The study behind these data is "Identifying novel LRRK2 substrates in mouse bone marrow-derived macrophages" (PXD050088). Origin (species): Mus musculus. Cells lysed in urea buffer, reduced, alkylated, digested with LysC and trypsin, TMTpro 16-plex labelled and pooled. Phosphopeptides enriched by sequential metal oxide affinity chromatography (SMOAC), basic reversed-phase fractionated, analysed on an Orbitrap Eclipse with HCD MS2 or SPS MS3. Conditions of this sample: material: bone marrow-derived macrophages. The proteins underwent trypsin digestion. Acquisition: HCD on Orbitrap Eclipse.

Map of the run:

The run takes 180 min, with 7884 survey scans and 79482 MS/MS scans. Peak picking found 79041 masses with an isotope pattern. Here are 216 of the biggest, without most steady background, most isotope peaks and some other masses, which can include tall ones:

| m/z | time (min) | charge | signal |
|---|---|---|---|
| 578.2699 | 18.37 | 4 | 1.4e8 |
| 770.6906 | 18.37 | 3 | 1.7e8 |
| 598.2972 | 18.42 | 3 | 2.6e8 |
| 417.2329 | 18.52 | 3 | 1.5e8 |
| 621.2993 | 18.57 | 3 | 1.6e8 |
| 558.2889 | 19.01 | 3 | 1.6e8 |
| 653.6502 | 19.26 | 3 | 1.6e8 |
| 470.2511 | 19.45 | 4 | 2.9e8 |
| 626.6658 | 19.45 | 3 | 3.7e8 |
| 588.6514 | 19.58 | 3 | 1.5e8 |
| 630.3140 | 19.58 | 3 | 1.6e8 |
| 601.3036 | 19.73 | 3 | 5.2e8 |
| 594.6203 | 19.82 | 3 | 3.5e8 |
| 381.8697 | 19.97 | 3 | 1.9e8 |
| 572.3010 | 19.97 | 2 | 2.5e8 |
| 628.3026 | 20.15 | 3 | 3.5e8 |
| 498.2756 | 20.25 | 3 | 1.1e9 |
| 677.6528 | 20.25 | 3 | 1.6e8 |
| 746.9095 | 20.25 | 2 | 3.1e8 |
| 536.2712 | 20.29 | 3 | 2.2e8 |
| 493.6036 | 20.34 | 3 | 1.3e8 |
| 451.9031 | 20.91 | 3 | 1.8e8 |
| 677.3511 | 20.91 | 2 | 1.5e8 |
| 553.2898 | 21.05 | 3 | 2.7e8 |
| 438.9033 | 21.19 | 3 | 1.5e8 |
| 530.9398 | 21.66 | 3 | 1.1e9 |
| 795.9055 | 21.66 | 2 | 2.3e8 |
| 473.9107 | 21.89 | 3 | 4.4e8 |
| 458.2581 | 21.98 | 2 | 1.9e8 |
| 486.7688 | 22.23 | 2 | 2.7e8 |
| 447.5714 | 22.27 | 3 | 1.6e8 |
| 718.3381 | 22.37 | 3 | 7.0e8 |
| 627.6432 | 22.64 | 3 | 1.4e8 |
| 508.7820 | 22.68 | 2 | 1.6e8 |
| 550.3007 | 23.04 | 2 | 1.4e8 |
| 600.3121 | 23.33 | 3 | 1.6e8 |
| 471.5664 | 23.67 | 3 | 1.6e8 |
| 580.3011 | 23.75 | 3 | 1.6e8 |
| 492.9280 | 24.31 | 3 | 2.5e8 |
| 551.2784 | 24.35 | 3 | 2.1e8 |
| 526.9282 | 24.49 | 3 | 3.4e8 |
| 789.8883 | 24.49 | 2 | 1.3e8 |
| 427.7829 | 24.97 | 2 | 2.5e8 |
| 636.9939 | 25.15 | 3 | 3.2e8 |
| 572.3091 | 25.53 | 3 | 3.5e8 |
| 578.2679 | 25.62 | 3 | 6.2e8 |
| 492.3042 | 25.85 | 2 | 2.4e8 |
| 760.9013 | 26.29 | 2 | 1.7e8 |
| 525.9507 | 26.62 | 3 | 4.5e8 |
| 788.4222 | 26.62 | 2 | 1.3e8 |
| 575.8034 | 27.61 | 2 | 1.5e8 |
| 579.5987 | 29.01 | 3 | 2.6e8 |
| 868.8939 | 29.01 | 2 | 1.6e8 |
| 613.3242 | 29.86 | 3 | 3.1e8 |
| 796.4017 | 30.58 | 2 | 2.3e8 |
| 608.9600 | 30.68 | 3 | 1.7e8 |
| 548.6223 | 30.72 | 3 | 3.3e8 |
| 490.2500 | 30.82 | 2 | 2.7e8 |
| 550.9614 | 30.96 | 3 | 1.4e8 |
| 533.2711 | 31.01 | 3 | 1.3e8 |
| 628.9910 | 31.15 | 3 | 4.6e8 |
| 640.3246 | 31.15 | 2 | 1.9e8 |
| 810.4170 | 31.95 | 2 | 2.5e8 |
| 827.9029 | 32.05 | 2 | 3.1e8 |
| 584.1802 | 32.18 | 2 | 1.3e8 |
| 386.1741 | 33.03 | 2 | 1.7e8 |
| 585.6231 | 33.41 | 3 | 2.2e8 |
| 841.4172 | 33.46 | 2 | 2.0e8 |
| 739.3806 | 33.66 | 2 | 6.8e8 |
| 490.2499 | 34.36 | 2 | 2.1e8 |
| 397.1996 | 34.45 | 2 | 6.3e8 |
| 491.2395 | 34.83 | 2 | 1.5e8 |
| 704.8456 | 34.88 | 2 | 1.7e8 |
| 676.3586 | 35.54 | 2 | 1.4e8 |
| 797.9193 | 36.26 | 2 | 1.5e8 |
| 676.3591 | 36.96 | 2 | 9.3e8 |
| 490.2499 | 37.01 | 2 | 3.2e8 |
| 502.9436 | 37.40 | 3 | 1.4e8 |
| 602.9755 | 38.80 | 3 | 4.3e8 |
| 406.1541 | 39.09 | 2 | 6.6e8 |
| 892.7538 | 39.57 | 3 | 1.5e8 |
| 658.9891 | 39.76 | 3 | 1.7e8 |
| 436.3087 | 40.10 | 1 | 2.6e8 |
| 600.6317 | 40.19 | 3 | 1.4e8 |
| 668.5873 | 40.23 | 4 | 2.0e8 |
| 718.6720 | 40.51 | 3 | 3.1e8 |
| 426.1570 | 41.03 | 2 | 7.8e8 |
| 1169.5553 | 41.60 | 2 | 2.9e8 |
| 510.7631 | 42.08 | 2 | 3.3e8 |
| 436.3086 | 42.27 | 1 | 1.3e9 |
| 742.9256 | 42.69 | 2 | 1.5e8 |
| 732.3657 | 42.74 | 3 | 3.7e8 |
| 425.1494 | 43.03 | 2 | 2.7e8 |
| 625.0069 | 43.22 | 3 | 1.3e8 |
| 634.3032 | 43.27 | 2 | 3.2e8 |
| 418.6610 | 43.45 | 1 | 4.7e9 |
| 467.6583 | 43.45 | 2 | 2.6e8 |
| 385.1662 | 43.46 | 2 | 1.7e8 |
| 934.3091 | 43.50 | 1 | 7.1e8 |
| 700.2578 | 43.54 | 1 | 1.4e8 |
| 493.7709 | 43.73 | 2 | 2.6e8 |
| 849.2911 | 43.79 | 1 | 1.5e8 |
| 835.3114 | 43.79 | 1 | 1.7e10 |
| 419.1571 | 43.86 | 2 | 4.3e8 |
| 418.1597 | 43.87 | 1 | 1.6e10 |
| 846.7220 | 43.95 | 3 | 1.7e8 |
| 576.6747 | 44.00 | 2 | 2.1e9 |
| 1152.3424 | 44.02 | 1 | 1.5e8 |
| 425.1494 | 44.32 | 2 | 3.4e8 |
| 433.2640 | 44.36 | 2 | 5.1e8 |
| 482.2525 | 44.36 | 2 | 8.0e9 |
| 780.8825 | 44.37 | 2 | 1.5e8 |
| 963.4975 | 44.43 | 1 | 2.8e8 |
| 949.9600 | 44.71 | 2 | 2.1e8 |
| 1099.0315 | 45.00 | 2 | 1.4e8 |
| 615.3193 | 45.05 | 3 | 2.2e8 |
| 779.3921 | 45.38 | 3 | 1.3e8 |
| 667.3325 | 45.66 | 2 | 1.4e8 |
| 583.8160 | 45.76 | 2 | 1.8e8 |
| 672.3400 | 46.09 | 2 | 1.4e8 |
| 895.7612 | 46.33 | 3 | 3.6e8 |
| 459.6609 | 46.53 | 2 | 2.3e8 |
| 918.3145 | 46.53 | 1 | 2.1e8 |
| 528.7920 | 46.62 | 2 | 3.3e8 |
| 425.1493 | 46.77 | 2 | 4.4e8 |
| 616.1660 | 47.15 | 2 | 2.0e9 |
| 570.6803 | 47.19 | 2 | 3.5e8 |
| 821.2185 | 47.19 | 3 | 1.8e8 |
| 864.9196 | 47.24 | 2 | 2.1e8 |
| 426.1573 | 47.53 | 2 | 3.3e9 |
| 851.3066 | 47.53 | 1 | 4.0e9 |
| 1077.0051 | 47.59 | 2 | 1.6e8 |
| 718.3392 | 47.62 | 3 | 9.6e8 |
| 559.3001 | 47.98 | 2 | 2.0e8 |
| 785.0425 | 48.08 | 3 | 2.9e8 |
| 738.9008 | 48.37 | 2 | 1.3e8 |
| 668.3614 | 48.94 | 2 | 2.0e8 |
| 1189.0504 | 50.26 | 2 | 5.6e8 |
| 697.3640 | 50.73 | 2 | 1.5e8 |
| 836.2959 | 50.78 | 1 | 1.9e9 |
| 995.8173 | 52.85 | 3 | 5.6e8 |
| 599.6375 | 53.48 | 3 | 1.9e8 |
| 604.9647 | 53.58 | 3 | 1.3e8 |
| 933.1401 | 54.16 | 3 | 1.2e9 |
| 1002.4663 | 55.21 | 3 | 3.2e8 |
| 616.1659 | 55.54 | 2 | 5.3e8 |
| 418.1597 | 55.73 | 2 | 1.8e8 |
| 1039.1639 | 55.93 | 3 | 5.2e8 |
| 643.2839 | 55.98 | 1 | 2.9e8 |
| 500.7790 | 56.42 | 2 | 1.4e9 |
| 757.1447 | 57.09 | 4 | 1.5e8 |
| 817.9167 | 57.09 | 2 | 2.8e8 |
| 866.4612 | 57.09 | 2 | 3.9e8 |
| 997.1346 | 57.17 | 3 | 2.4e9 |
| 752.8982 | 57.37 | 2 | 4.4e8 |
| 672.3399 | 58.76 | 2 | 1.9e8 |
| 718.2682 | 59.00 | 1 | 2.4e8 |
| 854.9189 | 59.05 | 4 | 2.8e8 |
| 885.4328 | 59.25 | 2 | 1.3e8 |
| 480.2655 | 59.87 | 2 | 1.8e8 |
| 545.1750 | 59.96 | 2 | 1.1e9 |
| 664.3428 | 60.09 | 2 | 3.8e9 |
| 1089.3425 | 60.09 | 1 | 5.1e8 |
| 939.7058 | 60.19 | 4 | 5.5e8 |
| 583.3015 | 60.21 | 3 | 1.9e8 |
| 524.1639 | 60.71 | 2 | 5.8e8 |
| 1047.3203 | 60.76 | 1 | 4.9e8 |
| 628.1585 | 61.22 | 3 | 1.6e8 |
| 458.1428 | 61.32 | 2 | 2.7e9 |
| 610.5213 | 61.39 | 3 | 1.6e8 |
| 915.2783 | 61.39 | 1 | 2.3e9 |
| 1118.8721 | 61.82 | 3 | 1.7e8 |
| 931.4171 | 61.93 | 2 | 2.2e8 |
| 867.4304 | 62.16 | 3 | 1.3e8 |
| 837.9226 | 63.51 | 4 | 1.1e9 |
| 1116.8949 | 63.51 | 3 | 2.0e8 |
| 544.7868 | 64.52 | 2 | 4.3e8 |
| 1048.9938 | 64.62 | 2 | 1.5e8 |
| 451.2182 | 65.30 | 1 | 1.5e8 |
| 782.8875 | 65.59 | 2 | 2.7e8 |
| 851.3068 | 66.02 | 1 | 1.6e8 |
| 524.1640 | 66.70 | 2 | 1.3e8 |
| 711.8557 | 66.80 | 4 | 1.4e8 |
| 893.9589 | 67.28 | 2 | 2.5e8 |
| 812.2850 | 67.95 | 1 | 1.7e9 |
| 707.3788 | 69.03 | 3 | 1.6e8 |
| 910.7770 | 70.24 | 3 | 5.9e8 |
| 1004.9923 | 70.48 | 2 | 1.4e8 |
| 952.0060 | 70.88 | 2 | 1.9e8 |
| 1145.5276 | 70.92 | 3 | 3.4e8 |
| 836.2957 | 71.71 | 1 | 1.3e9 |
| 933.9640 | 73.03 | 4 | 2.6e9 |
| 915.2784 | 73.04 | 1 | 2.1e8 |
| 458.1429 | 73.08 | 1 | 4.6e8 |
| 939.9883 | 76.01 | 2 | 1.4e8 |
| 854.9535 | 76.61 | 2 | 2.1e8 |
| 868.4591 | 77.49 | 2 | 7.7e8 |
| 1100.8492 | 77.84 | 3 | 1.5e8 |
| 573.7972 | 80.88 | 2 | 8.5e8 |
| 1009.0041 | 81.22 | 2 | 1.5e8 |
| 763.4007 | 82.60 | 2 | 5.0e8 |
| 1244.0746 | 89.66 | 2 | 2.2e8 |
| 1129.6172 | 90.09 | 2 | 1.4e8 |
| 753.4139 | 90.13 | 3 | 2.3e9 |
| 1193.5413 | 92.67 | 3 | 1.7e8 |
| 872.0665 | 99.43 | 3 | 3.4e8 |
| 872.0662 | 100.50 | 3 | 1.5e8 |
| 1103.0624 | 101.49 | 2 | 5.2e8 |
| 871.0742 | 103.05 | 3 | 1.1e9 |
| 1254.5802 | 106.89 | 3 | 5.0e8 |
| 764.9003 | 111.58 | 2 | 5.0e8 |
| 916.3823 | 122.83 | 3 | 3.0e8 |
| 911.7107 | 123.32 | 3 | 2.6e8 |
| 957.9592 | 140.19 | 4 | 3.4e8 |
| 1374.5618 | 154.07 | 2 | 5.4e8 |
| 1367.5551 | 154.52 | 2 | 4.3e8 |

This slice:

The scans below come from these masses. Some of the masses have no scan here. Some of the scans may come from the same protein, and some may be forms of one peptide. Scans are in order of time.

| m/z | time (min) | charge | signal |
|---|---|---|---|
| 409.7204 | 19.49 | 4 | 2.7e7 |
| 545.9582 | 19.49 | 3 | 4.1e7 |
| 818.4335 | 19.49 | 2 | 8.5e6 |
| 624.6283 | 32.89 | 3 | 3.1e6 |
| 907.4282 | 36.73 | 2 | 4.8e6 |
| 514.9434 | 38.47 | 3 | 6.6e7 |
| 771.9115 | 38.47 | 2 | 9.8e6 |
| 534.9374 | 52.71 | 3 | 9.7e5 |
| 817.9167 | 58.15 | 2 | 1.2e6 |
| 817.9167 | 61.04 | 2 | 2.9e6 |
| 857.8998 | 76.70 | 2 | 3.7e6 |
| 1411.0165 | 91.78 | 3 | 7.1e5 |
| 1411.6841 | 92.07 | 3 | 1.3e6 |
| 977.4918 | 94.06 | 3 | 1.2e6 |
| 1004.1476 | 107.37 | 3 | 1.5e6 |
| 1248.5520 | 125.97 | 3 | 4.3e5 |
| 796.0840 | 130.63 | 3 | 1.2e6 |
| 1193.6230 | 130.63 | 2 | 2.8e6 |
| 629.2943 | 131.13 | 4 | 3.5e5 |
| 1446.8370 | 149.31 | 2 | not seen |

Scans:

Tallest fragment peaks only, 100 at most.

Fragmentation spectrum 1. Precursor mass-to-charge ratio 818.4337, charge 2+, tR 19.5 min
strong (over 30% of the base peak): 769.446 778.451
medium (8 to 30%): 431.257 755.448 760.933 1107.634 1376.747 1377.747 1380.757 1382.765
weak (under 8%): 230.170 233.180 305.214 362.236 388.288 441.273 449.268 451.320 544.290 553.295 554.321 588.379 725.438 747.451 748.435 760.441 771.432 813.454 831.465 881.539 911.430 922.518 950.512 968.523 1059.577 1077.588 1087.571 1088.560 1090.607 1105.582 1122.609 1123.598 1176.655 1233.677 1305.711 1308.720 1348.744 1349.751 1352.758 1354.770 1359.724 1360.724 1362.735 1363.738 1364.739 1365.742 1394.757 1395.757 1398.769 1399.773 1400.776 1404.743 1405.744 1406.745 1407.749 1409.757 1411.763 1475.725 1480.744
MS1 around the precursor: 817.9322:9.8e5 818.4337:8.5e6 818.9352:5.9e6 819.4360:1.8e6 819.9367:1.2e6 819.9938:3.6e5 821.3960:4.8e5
Plausible peptides:
- (+304.21)-GS(+79.97)PERHHK(+304.21) - 99%
From: Phostensin (Ppp1r18, Q8BQ30)
Interpreted peaks: 305.214 whole tag; 362.236 b1; 431.257 b2-98; 441.273 y4^2; 451.320 y1; 544.290 b7-98^2; 554.321 y6^2; 588.379 y2; 725.438 y3; 769.446 p-98^2; 813.454 b5-98; 881.539 y4; 911.430 b5; 950.512 b6-98; 1087.571 b7-98; 1090.607 y6-17; 1107.634 y6; 1176.655 y7-98

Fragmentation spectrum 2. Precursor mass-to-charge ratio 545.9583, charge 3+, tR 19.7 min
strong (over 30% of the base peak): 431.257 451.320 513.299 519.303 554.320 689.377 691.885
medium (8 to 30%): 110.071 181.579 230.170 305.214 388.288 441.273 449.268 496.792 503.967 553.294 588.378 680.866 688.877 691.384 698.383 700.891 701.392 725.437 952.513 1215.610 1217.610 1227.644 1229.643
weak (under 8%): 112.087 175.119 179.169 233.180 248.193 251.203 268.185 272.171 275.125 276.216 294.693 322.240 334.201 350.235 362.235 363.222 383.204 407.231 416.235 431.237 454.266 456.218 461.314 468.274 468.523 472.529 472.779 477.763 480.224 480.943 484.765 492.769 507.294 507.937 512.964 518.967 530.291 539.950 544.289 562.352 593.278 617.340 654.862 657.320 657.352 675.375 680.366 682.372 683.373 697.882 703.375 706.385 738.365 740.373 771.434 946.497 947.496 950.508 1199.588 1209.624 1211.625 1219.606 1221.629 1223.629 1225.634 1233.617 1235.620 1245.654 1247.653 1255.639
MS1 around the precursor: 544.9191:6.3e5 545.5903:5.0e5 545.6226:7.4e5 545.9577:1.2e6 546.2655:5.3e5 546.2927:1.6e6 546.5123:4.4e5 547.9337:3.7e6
The same neutral mass as scan 1, at another charge and at about the same time. The peaks in common include scan 1's b1, y1, y2, y3, y4^2 and y6^2.
Plausible peptides:
- (+304.21)-GS(+79.97)PERHHK(+304.21) - 99%
From: Phostensin (Ppp1r18, Q8BQ30)
Interpreted peaks: 110.071 H immonium; 112.087 R-17 immonium; 294.693 y2^2; 305.214 whole tag; 362.235 b1; 363.222 y3^2; 383.204 int. PER; 407.231 b5-98^2; 431.257 b2-98; 441.273 y4^2; 451.320 y1; 456.218 b5^2; 496.792 y5-18^2; 513.299 p-98^3; 539.950 p-18^3; 544.289 b7-98^2; 554.320 y6^2; 588.378 y2; 593.278 b7^2; 657.320 int. PERHH; 657.352 b4-98; 725.437 y3; 950.508 b6-98

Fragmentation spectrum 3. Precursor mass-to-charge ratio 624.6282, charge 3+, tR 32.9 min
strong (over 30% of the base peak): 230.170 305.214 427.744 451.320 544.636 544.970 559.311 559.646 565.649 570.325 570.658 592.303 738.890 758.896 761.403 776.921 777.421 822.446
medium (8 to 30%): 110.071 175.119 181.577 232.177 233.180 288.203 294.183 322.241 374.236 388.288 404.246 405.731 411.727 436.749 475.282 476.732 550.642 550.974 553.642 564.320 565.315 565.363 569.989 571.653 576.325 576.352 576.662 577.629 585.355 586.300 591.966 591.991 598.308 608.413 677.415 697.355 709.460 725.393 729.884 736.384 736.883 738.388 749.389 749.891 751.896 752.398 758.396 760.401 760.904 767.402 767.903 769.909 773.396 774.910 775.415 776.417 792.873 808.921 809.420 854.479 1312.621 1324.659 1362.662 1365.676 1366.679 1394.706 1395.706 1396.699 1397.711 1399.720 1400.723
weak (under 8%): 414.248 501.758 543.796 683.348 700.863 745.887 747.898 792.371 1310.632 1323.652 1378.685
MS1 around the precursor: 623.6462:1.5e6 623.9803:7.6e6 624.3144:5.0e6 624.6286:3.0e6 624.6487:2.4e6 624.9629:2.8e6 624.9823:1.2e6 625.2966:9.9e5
Plausible peptides:
- (+304.21)-GS(+79.97)RPTS(+79.97)PC(+57.02)NK(+304.21) - 55%
- (+304.21)-GS(+79.97)RPT(+79.97)SPC(+57.02)NK(+304.21) - 5%
From: Nuclear factor of activated T-cells, cytoplasmic 1 (Nfatc1, O88942), if the peptide is right
Interpreted peaks (top candidate): 294.183 b3-98^2; 305.214 whole tag; 411.727 y4^2; 451.320 y1; 476.732 b6-98^2; 565.363 y2; 591.966 p-98^3; 725.393 y3; 822.446 y4

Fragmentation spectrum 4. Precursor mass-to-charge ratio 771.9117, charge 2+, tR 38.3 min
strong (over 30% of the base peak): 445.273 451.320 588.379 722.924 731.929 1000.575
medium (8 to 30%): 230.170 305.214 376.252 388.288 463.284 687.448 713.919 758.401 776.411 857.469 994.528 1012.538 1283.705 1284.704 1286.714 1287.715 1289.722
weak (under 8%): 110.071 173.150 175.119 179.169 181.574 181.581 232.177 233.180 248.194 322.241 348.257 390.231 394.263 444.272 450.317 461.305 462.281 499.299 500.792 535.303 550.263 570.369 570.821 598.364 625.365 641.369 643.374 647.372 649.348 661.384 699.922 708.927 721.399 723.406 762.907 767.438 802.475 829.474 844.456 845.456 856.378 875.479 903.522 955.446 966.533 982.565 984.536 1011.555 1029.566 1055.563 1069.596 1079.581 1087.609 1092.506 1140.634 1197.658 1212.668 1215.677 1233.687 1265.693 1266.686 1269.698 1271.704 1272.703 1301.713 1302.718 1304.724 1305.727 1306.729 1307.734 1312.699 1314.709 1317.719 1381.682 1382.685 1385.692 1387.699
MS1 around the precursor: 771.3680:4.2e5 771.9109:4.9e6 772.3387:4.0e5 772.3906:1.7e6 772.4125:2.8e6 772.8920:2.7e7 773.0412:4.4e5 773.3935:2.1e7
Plausible peptides:
- (+304.21)-AS(+79.97)PTDVHK(+304.21) - 99%
From: Phostensin (Ppp1r18, Q8BQ30)
Interpreted peaks: 110.071 H immonium; 305.214 whole tag; 348.257 a1; 376.252 b1; 445.273 b2-98; 451.320 y1; 500.792 y6^2; 535.303 y7-98^2; 550.263 int. PTDVH; 570.369 y2-18; 588.379 y2; 643.374 b4-98; 687.448 y3; 722.924 p-98^2; 758.401 b5-98; 762.907 p-18^2; 802.475 y4; 856.378 b5; 857.469 b6-98; 903.522 y5; 955.446 b6; 982.565 y6-18; 994.528 b7-98; 1000.575 y6; 1069.596 y7-98; 1092.506 b7

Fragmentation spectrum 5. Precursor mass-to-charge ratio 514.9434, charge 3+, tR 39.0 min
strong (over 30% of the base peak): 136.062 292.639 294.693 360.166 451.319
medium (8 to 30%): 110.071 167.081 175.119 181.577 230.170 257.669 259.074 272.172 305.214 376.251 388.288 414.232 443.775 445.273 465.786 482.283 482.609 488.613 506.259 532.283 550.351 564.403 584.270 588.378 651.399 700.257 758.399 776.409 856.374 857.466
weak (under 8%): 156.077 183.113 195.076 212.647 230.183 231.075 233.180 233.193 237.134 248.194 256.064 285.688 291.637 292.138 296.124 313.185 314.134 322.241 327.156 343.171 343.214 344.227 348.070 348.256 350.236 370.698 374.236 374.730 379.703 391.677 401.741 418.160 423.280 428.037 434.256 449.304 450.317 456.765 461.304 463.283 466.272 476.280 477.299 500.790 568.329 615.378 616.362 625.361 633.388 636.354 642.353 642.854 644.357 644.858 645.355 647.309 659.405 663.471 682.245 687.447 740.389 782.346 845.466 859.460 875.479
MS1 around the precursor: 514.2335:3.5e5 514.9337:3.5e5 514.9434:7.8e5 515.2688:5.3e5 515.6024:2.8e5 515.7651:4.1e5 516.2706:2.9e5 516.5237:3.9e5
The same neutral mass as scan 4, in a different charge state. Recurring here: scan 4's b1, b5, y1, y2, y3 and y6^2.
Plausible peptides:
- (+304.21)-AS(+79.97)PTDVHK(+304.21) - 90%
- (+304.21)-ASPT(+79.97)DVHK(+304.21) - 10%
From: Phostensin (Ppp1r18, Q8BQ30)
Interpreted peaks (top candidate): 110.071 H immonium; 294.693 y2^2; 296.124 int. PTD-18; 305.214 whole tag; 314.134 int. PTD; 344.227 y3^2; 348.256 a1; 376.251 b1; 401.741 y4^2; 445.273 b2-98; 451.319 y1; 482.283 p-98^3; 500.790 y6^2; 588.378 y2; 687.447 y3; 758.399 b5-98; 856.374 b5; 857.466 b6-98

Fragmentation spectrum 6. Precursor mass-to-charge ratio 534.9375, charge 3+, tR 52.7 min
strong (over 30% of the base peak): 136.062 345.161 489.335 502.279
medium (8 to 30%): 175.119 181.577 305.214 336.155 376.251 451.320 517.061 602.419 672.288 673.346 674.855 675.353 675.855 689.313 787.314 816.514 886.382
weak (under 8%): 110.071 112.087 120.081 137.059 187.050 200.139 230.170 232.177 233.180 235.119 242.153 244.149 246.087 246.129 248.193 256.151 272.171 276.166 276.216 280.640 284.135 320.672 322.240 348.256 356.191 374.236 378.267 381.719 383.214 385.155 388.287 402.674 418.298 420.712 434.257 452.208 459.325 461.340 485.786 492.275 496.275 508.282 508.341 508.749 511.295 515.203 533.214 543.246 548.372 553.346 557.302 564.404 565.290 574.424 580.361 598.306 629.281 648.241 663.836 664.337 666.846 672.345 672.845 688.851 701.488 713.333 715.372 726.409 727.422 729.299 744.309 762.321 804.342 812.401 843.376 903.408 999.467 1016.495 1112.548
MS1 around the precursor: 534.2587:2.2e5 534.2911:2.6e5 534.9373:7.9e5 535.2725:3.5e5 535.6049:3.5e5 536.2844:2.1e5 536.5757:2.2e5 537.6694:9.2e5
Plausible peptides:
- (+304.21)-ALIVDES(+79.97)C(+57.02)RR - 99%
From: Phostensin (Ppp1r18, Q8BQ30)
Interpreted peaks: 112.087 R-17 immonium; 175.119 y1; 246.129 y3^2; 280.640 y4-98^2; 305.214 whole tag; 345.161 y5-98^2; 348.256 a1; 376.251 b1; 402.674 y6-98^2; 452.208 y7-98^2; 461.340 a2; 489.335 b2; 502.279 p-98^3; 508.749 y8-98^2; 565.290 y9-98^2; 574.424 a3; 602.419 b3; 689.313 y5-98; 701.488 b4; 804.342 y6-98; 816.514 b5; 903.408 y7-98; 1016.495 y8-98; 1112.548 b7

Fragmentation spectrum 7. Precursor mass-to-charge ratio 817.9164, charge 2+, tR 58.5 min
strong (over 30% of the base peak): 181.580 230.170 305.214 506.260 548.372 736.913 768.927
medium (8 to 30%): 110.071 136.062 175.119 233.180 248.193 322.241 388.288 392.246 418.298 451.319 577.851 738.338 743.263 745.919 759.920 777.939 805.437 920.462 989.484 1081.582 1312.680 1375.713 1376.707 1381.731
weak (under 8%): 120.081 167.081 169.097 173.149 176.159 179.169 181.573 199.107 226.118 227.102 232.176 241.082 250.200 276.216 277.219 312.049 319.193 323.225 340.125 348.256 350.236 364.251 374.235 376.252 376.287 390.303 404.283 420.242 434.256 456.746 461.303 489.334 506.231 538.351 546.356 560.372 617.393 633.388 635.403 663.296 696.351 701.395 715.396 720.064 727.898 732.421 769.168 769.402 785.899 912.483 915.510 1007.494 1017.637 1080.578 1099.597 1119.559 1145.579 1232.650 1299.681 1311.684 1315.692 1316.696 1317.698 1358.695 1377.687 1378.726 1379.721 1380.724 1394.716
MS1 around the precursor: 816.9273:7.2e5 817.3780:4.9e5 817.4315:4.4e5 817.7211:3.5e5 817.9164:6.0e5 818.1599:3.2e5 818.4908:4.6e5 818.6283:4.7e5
Plausible peptides:
- (+304.21)-LAGSGDDS(+79.97)PK(+304.21) - 99%
From: Phostensin (Ppp1r18, Q8BQ30)
Interpreted peaks: 305.214 whole tag; 390.303 a1; 418.298 b1; 451.319 y1; 489.334 b2; 546.356 b3; 548.372 y2; 617.393 y3-98; 633.388 b4; 732.421 y4-98; 768.927 p-98^2; 805.437 b6; 920.462 b7; 989.484 b8-98; 1119.559 y9-98

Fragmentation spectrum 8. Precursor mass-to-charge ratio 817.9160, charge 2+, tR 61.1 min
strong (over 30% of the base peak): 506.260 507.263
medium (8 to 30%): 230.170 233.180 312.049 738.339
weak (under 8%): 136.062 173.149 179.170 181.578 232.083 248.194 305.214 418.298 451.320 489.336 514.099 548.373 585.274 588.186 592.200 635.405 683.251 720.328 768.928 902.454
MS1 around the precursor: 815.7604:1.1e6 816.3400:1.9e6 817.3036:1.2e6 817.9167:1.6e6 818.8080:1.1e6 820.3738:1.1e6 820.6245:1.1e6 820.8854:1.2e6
The same precursor as scan 7, but 3 min later. A modification may sit on another residue here, which would move the fragments between the two sites. The peaks in common include scan 7's b1, b2, y1 and y2.
Plausible peptides:
- (+304.21)-LAGS(+79.97)GDDSPK(+304.21) - 90%
From: Phostensin (Ppp1r18, Q8BQ30)
Interpreted peaks: 305.214 whole tag; 418.298 b1; 451.320 y1; 489.336 b2; 548.373 y2; 635.405 y3; 768.928 p-98^2; 902.454 b7-98

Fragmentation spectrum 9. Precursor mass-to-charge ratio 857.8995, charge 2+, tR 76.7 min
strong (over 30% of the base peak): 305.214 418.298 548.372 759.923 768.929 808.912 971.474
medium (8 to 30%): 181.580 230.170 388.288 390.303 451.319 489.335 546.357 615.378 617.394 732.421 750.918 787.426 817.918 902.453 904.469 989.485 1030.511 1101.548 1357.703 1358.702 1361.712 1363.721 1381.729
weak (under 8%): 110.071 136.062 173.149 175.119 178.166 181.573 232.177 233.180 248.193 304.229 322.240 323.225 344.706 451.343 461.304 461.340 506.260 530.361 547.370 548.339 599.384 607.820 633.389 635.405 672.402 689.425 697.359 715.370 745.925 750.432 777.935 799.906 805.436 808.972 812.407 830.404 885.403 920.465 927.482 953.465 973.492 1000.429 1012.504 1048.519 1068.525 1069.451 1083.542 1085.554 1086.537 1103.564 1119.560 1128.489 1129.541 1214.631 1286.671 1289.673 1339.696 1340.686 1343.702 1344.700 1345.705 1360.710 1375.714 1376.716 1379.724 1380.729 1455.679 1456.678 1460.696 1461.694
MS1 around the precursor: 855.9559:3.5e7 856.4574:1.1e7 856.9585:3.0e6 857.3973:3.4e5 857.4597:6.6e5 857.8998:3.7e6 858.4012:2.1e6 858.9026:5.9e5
Against scan 7, this peptide measures about 79.97 Da heavier. The peaks in common include scan 7's b1, b2, b3, y1 and y2. Shifted by that mass: scan 7's b6 to 885.403, b7 to 1000.429.
Plausible peptides:
- (+304.21)-LAGS(+79.97)GDDS(+79.97)PK(+304.21) - 99%
From: Phostensin (Ppp1r18, Q8BQ30)
Interpreted peaks: 305.214 whole tag; 390.303 a1; 418.298 b1; 451.319 y1; 461.340 a2; 489.335 b2; 530.361 y2-18; 546.357 b3; 548.372 y2; 615.378 b4-98; 617.394 y3-98; 672.402 b5-98; 697.359 y3-18; 715.370 y3; 732.421 y4-98; 787.426 b6-98; 808.912 p-98^2; 830.404 y4; 885.403 b6; 902.453 b7-98; 904.469 y6-98; 1000.429 b7; 1069.451 b8-98; 1128.489 y8-98

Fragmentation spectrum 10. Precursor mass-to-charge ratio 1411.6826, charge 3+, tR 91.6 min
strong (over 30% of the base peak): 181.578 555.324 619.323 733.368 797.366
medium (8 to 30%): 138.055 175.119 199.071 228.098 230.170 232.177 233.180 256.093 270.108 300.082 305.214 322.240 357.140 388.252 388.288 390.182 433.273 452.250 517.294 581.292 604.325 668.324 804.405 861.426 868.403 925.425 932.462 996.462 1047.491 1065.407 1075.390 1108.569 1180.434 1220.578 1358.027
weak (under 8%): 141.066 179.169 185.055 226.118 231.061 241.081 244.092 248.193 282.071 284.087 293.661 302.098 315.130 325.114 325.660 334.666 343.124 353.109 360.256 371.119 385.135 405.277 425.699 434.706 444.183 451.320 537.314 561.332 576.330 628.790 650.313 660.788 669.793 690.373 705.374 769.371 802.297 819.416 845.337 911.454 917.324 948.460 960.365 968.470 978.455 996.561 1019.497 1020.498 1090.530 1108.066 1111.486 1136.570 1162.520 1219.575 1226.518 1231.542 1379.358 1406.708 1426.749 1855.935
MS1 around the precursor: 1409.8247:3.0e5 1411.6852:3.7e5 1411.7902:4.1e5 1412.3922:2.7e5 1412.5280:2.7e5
Plausible peptides:
- (+304.21)-QQEEEAAEPRPPT(+79.97)PAPLSPPPSAPTAPQPSGDPLM(+15.99)SR as its M+2 isotope - 45%
- (+304.21)-QQEEEAAEPRPPTPAPLS(+79.97)PPPSAPTAPQPSGDPLM(+15.99)SR as its M+2 isotope - 40%
From: Phostensin (Ppp1r18, Q8BQ30)
Interpreted peaks (top candidate): 175.119 y1; 305.214 whole tag; 405.277 a1; 433.273 b1; 555.324 y5-64; 561.332 b2; 619.323 y5; 690.373 b3; 819.416 b4; 911.454 y9-64; 948.460 b5; 1019.497 b6; 1020.498 b6+i; 1090.530 b7; 1108.066 b18-98^2; 1108.569 b18-98^2+i; 1136.570 y11-64; 1219.575 b8; 1220.578 b8+i

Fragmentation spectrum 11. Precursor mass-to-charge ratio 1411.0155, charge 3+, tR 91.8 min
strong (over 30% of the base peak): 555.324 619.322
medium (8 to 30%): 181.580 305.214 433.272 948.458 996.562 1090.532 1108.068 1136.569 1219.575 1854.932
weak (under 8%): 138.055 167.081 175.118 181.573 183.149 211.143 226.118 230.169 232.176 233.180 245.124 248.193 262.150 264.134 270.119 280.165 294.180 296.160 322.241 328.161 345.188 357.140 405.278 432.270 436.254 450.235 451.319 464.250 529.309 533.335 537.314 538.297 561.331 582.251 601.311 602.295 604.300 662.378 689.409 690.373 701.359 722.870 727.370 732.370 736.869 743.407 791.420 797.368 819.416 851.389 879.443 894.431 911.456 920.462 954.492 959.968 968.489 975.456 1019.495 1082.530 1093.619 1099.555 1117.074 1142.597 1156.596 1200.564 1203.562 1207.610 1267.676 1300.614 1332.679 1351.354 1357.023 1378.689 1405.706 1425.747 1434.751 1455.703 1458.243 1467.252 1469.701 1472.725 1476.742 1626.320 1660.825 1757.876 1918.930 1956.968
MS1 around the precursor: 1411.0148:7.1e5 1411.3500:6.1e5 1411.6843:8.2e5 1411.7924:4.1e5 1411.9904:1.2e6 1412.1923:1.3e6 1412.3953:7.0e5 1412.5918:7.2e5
Plausible peptides:
- (+304.21)-QQEEEAAEPRPPTPAPLS(+79.97)PPPSAPTAPQPSGDPLM(+15.99)SR - 95%
From: Phostensin (Ppp1r18, Q8BQ30)
Interpreted peaks: 175.118 y1; 245.124 y2-17; 262.150 y2; 296.160 int. PPT; 305.214 whole tag; 345.188 y3-64; 357.140 int. PSGD; 405.278 a1; 433.272 b1; 450.235 int. PPPSA; 464.250 int. PPTPA; 533.335 a2; 555.324 y5-64; 561.331 b2; 582.251 int. PQPSGD; 601.311 y5-18; 602.295 y5-17; 619.322 y5; 662.378 a3; 690.373 b3; 727.370 y7-64; 736.869 b10^2; 791.420 a4; 819.416 b4; 911.456 y9-64; 920.462 a5; 948.458 b5; 959.968 y19^2; 968.489 b15^2; 975.456 y9; 1019.495 b6; 1090.532 b7; 1099.555 y22-98^2; 1108.068 b18-98^2; 1136.569 y11-64; 1156.596 b19-98^2; 1200.564 y11; 1207.610 y12-64; 1219.575 b8; 1332.679 b23-98^2; 1405.706 y14-64; 1455.703 b10-17; 1467.252 b26-98^2; 1469.701 y14; 1472.725 b10; 1476.742 y15-64; 1660.825 y17-64; 1757.876 b32-98^2; 1854.932 y19-64; 1918.930 y19

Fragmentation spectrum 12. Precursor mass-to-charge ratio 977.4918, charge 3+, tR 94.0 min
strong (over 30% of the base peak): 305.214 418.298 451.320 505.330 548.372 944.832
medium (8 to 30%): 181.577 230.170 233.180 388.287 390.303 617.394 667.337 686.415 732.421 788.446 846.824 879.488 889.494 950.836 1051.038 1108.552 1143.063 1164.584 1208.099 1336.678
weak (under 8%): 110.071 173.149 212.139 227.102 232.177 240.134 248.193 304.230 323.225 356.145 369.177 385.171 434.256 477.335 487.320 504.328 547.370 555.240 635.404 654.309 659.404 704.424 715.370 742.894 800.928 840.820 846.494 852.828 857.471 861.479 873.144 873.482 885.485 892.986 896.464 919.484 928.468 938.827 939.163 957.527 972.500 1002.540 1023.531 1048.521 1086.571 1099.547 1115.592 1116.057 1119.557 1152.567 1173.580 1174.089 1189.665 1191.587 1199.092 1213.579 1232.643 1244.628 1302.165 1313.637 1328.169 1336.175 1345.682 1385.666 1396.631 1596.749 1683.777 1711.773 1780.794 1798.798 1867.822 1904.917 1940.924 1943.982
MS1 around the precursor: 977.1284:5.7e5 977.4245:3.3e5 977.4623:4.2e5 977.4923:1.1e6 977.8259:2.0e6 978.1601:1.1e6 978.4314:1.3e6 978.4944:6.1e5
Relative to scan 9, this peptide measures about 1215.67 Da heavier. Shared peaks include that scan's b1, y1, y2 and y3.
Plausible peptides:
- (+304.21)-LSPGETPEESLRLAGSGDDS(+79.97)PK(+304.21) - 99%
From: Phostensin (Ppp1r18, Q8BQ30)
Interpreted peaks: 227.102 int. PE; 305.214 whole tag; 356.145 int. PEE; 385.171 int. PGET; 390.303 a1; 418.298 b1; 451.320 y1; 477.335 a2; 487.320 b2-18; 505.330 b2; 548.372 y2; 617.394 y3-98; 659.404 b4; 715.370 y3; 732.421 y4-98; 788.446 b5; 800.928 b12^2; 857.471 b13^2; 889.494 b6; 892.986 b14^2; 944.832 p-98^3; 972.500 y16-98^2; 1048.521 y8-98; 1051.038 b18^2; 1099.547 b19-18^2; 1108.552 b19^2; 1115.592 b8; 1116.057 y19-98^2; 1119.557 y9-98; 1143.063 b20-98^2; 1164.584 y20-98^2; 1191.587 b21-98^2; 1208.099 y21-98^2; 1213.579 y20^2; 1232.643 y10-98; 1244.628 b9; 1943.982 y16-98

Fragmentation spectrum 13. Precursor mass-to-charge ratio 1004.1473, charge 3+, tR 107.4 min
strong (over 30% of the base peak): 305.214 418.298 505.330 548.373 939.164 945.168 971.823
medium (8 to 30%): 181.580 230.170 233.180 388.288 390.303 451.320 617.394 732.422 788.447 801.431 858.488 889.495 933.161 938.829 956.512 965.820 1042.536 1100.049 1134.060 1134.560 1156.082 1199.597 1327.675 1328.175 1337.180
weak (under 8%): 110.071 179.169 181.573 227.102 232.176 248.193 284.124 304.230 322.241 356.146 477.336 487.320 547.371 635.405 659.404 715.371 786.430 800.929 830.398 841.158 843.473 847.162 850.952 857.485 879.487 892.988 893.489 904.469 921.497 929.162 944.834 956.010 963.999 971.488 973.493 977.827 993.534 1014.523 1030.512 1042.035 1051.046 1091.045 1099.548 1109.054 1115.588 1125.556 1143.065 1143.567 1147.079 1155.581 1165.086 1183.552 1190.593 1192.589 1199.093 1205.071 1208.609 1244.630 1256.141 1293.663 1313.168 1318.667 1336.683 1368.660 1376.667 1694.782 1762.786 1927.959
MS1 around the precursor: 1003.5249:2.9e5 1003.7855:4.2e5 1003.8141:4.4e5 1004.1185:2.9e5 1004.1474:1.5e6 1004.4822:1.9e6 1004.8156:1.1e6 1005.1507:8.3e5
Against scan 12, this peptide measures about 79.97 Da heavier. Recurring here: scan 12's b6, b8, b9, b12^2, b14^2, y1, y2 and y3.
Plausible peptides:
- (+304.21)-LSPGETPEESLRLAGS(+79.97)GDDS(+79.97)PK(+304.21) - 99%
From: Phostensin (Ppp1r18, Q8BQ30)
Interpreted peaks: 284.124 int. PGE; 305.214 whole tag; 356.146 int. PEE; 390.303 a1; 418.298 b1; 451.320 y1; 477.336 a2; 487.320 b2-18; 505.330 b2; 548.373 y2; 617.394 y3-98; 659.404 b4; 715.371 y3; 732.422 y4-98; 788.447 b5; 800.929 b12^2; 801.431 b12^2+i; 830.398 y4; 889.495 b6; 892.988 b14^2; 893.489 b14^2+i; 904.469 y6-98; 921.497 b15^2; 956.010 b16-98^2; 956.512 b16-98^2+i; 971.488 p-98^3; 1042.035 b18-98^2; 1042.536 b18-98^2+i; 1099.548 b19-98^2; 1115.588 b8; 1244.630 b9

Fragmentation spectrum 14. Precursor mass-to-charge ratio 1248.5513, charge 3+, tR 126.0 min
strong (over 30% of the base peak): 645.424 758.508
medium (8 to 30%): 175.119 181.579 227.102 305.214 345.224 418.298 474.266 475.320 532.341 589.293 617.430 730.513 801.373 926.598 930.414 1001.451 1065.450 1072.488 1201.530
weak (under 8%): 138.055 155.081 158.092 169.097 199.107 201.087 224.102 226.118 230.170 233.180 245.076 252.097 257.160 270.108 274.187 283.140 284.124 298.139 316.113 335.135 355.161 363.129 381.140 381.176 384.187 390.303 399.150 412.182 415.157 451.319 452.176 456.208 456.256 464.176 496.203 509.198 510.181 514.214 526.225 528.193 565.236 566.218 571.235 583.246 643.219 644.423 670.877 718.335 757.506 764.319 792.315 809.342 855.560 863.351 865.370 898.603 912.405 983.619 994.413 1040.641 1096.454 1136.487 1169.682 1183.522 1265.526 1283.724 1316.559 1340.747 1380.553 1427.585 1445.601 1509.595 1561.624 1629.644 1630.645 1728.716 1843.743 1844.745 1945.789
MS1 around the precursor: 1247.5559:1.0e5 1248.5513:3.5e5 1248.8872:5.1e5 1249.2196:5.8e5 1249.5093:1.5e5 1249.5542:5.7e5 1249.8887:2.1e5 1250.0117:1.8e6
Plausible peptides:
- (+304.21)-LGGLLPAGGENGPEATDVS(+79.97)DEDEAAEM(+15.99)EDEAVR - 65%
- (+304.21)-LGGLLPAGGENGPEAT(+79.97)DVSDEDEAAEM(+15.99)EDEAVR - 30%
From: 1-phosphatidylinositol 4,5-bisphosphate phosphodiesterase delta-1 (Plcd1, Q8R3B1)
Interpreted peaks (top candidate): 155.081 int. GP; 158.092 y1-17; 169.097 int. PA; 175.119 y1; 199.107 int. PE-28; 201.087 int. EA; 226.118 int. PAG; 227.102 int. PE; 245.076 int. DE; 257.160 y2-17; 274.187 y2; 283.140 int. PAGG; 284.124 int. GPE; 298.139 int. PEA; 305.214 whole tag; 316.113 int. DEA; 345.224 y3; 355.161 int. GPEA; 390.303 a1; 412.182 int. PAGGE; 418.298 b1; 456.256 y4-18; 474.266 y4; 475.320 b2; 514.214 int. PEATD; 526.225 int. PAGGEN; 532.341 b3; 589.293 y5; 617.430 a4; 645.424 b4; 718.335 y6; 730.513 a5; 758.508 b5; 801.373 y7-64; 855.560 b6; 865.370 y7; 898.603 a7; 926.598 b7; 930.414 y8-64; 983.619 b8; 994.413 y8; 1001.451 y9-64; 1040.641 b9; 1065.450 y9; 1072.488 y10-64; 1136.487 y10; 1169.682 b10; 1201.530 y11-64; 1265.526 y11; 1283.724 b11; 1316.559 y12-64; 1340.747 b12; 1380.553 y12; 1445.601 y13-64; 1509.595 y13

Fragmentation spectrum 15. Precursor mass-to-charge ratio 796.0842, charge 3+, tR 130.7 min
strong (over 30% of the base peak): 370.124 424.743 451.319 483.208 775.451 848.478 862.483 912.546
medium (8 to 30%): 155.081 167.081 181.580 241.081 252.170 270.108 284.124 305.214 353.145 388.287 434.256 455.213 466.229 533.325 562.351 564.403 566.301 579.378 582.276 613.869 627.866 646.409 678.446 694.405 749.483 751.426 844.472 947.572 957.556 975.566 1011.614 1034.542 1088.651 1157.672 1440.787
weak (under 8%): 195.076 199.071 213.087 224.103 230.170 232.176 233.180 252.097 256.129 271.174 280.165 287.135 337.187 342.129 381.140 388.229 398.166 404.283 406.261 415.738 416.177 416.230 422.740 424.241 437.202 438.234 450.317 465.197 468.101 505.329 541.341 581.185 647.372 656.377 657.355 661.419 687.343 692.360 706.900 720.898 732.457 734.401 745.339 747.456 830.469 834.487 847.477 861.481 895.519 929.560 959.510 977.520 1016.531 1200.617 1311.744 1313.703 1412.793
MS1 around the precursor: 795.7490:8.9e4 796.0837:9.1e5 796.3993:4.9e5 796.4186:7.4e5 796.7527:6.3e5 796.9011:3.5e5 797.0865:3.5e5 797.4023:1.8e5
Plausible peptides:
- (+304.21)-EVLESILS(+79.97)PGEPGDQK(+304.21) - 99%
From: Phostensin (Ppp1r18, Q8BQ30)
Interpreted peaks: 155.081 int. PG; 270.108 int. PGD; 284.124 int. PGE; 305.214 whole tag; 398.166 int. PGDQ; 406.261 a1; 415.738 y5-18^2; 416.230 y5-17^2; 424.743 y5^2; 434.256 b1; 451.319 y1; 505.329 a2; 533.325 b2; 562.351 y2-17; 566.301 y8^2; 579.378 y2; 646.409 b3; 657.355 y10-98^2; 694.405 y3; 734.401 y4-17; 747.456 a4; 751.426 y4; 775.451 b4; 830.469 y5-18; 834.487 a5; 844.472 b5-18; 848.478 y5; 862.483 b5; 947.572 a6; 957.556 b6-18; 959.510 y6-18; 975.566 b6; 977.520 y6; 1016.531 y7-18; 1034.542 y7; 1088.651 b7; 1157.672 b8-98; 1200.617 y9-98; 1311.744 b10-98; 1313.703 y10-98; 1440.787 b11-98

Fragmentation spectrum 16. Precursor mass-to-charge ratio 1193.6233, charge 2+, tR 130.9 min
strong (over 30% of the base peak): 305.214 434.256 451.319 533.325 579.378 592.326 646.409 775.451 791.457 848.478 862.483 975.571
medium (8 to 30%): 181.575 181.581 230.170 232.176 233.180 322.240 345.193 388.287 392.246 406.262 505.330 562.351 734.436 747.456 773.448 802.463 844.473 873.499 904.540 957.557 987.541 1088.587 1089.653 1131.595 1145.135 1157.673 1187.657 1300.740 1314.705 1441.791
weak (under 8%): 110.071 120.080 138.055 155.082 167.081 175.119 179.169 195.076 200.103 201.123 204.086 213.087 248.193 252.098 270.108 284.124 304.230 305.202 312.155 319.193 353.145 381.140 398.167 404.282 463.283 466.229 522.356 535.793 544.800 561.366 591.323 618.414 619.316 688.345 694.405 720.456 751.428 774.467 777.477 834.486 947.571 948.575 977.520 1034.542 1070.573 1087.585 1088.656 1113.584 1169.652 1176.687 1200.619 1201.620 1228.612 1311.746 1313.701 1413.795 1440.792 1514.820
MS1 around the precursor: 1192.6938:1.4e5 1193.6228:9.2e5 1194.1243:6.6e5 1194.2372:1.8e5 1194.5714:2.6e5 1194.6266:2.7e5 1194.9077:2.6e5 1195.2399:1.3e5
The same neutral mass as scan 15, in a different charge state and at about the same time. Recurring here: scan 15's b7, y1, y2, y3, y4, y5, y6 and y7.
Plausible peptides:
- (+304.21)-EVLESILS(+79.97)PGEPGDQK(+304.21) - 99%
From: Phostensin (Ppp1r18, Q8BQ30)
Interpreted peaks: 155.082 int. PG; 201.123 int. SI; 270.108 int. PGD; 284.124 int. PGE; 305.214 whole tag; 398.167 int. PGDQ; 406.262 a1; 434.256 b1; 451.319 y1; 505.330 a2; 533.325 b2; 561.366 y2-18; 562.351 y2-17; 579.378 y2; 618.414 a3; 646.409 b3; 694.405 y3; 747.456 a4; 751.428 y4; 775.451 b4; 834.486 a5; 844.473 b5-18; 848.478 y5; 862.483 b5; 947.571 a6; 948.575 a6+i; 957.557 b6-18; 975.571 b6; 977.520 y6; 1034.542 y7; 1088.656 b7; 1089.653 b7+i; 1113.584 y8-18; 1131.595 y8; 1157.673 b8-98; 1200.619 y9-98; 1201.620 y9-98+i; 1311.746 b10-98; 1313.701 y10-98; 1440.792 b11-98; 1441.791 b11-98+i

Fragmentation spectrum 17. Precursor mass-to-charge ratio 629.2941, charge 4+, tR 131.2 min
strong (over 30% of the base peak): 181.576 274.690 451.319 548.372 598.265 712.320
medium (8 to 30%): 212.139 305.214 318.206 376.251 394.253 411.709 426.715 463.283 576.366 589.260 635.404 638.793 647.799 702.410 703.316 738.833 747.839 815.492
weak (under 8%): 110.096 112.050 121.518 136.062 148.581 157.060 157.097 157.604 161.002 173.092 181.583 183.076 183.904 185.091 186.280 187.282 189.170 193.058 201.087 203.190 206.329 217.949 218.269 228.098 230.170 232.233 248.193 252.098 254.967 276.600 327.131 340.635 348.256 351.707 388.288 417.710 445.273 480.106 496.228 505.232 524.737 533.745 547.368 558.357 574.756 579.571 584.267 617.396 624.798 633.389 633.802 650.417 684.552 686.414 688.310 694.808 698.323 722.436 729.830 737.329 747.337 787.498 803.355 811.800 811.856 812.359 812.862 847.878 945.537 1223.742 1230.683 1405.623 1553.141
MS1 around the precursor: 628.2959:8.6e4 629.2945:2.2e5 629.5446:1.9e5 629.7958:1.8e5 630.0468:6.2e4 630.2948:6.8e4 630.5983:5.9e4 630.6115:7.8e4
Plausible peptides: no reliable match

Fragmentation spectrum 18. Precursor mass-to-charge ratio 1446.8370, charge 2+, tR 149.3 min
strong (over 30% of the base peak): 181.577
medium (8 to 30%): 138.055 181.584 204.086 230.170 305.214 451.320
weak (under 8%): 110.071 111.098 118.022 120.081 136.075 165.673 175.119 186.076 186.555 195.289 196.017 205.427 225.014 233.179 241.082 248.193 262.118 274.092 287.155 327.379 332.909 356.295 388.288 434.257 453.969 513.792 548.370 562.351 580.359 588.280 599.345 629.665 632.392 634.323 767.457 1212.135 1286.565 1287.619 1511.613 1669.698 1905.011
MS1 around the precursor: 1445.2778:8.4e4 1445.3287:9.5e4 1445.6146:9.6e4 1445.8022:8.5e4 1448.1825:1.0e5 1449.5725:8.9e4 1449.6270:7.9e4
Plausible peptides: no peptide assigned

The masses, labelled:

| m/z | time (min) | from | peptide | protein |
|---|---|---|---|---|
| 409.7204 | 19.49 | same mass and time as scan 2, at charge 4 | (+304.21)-GS(+79.97)PERHHK(+304.21) | Ppp1r18 |
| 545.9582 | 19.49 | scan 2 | (+304.21)-GS(+79.97)PERHHK(+304.21) | Ppp1r18 |
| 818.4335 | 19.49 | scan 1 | (+304.21)-GS(+79.97)PERHHK(+304.21) | Ppp1r18 |
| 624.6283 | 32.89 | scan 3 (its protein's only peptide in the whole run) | (+304.21)-GS(+79.97)RPTS(+79.97)PC(+57.02)NK(+304.21) (uncertain) | Nfatc1, if the peptide is right (rests on one peptide) |
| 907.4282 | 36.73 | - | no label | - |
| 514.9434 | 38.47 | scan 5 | (+304.21)-AS(+79.97)PTDVHK(+304.21) (site uncertain) | Ppp1r18 |
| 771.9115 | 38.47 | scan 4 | (+304.21)-AS(+79.97)PTDVHK(+304.21) | Ppp1r18 |
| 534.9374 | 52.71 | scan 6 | (+304.21)-ALIVDES(+79.97)C(+57.02)RR | Ppp1r18 |
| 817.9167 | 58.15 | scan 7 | (+304.21)-LAGSGDDS(+79.97)PK(+304.21) | Ppp1r18 |
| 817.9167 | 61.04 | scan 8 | (+304.21)-LAGS(+79.97)GDDSPK(+304.21) | Ppp1r18 |
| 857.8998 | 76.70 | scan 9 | (+304.21)-LAGS(+79.97)GDDS(+79.97)PK(+304.21) | Ppp1r18 |
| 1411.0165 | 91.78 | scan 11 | (+304.21)-QQEEEAAEPRPPTPAPLS(+79.97)PPPSAPTAPQPSGDPLM(+15.99)SR | Ppp1r18 |
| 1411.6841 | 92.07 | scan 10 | (+304.21)-QQEEEAAEPRPPT(+79.97)PAPLSPPPSAPTAPQPSGDPLM(+15.99)SR as its M+2 isotope (site uncertain) | Ppp1r18 |
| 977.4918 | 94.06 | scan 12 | (+304.21)-LSPGETPEESLRLAGSGDDS(+79.97)PK(+304.21) | Ppp1r18 |
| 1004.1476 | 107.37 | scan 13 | (+304.21)-LSPGETPEESLRLAGS(+79.97)GDDS(+79.97)PK(+304.21) | Ppp1r18 |
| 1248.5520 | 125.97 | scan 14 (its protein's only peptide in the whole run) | (+304.21)-LGGLLPAGGENGPEATDVS(+79.97)DEDEAAEM(+15.99)EDEAVR (site uncertain) | Plcd1 (rests on one peptide) |
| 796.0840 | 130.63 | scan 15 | (+304.21)-EVLESILS(+79.97)PGEPGDQK(+304.21) | Ppp1r18 |
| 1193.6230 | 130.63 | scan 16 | (+304.21)-EVLESILS(+79.97)PGEPGDQK(+304.21) | Ppp1r18 |
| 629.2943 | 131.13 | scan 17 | no label | - |
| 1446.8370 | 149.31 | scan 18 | no label | - |

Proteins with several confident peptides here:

- Scans 1, 2, 4, 5, 6, 7, 8, 9, 10, 11, 12, 13, 15 and 16: 7 peptides of Phostensin (Ppp1r18, Q8BQ30). These scans cover residues 193-214, 217-240, 395-431, 509-516 and 585-594 of its 594 residues.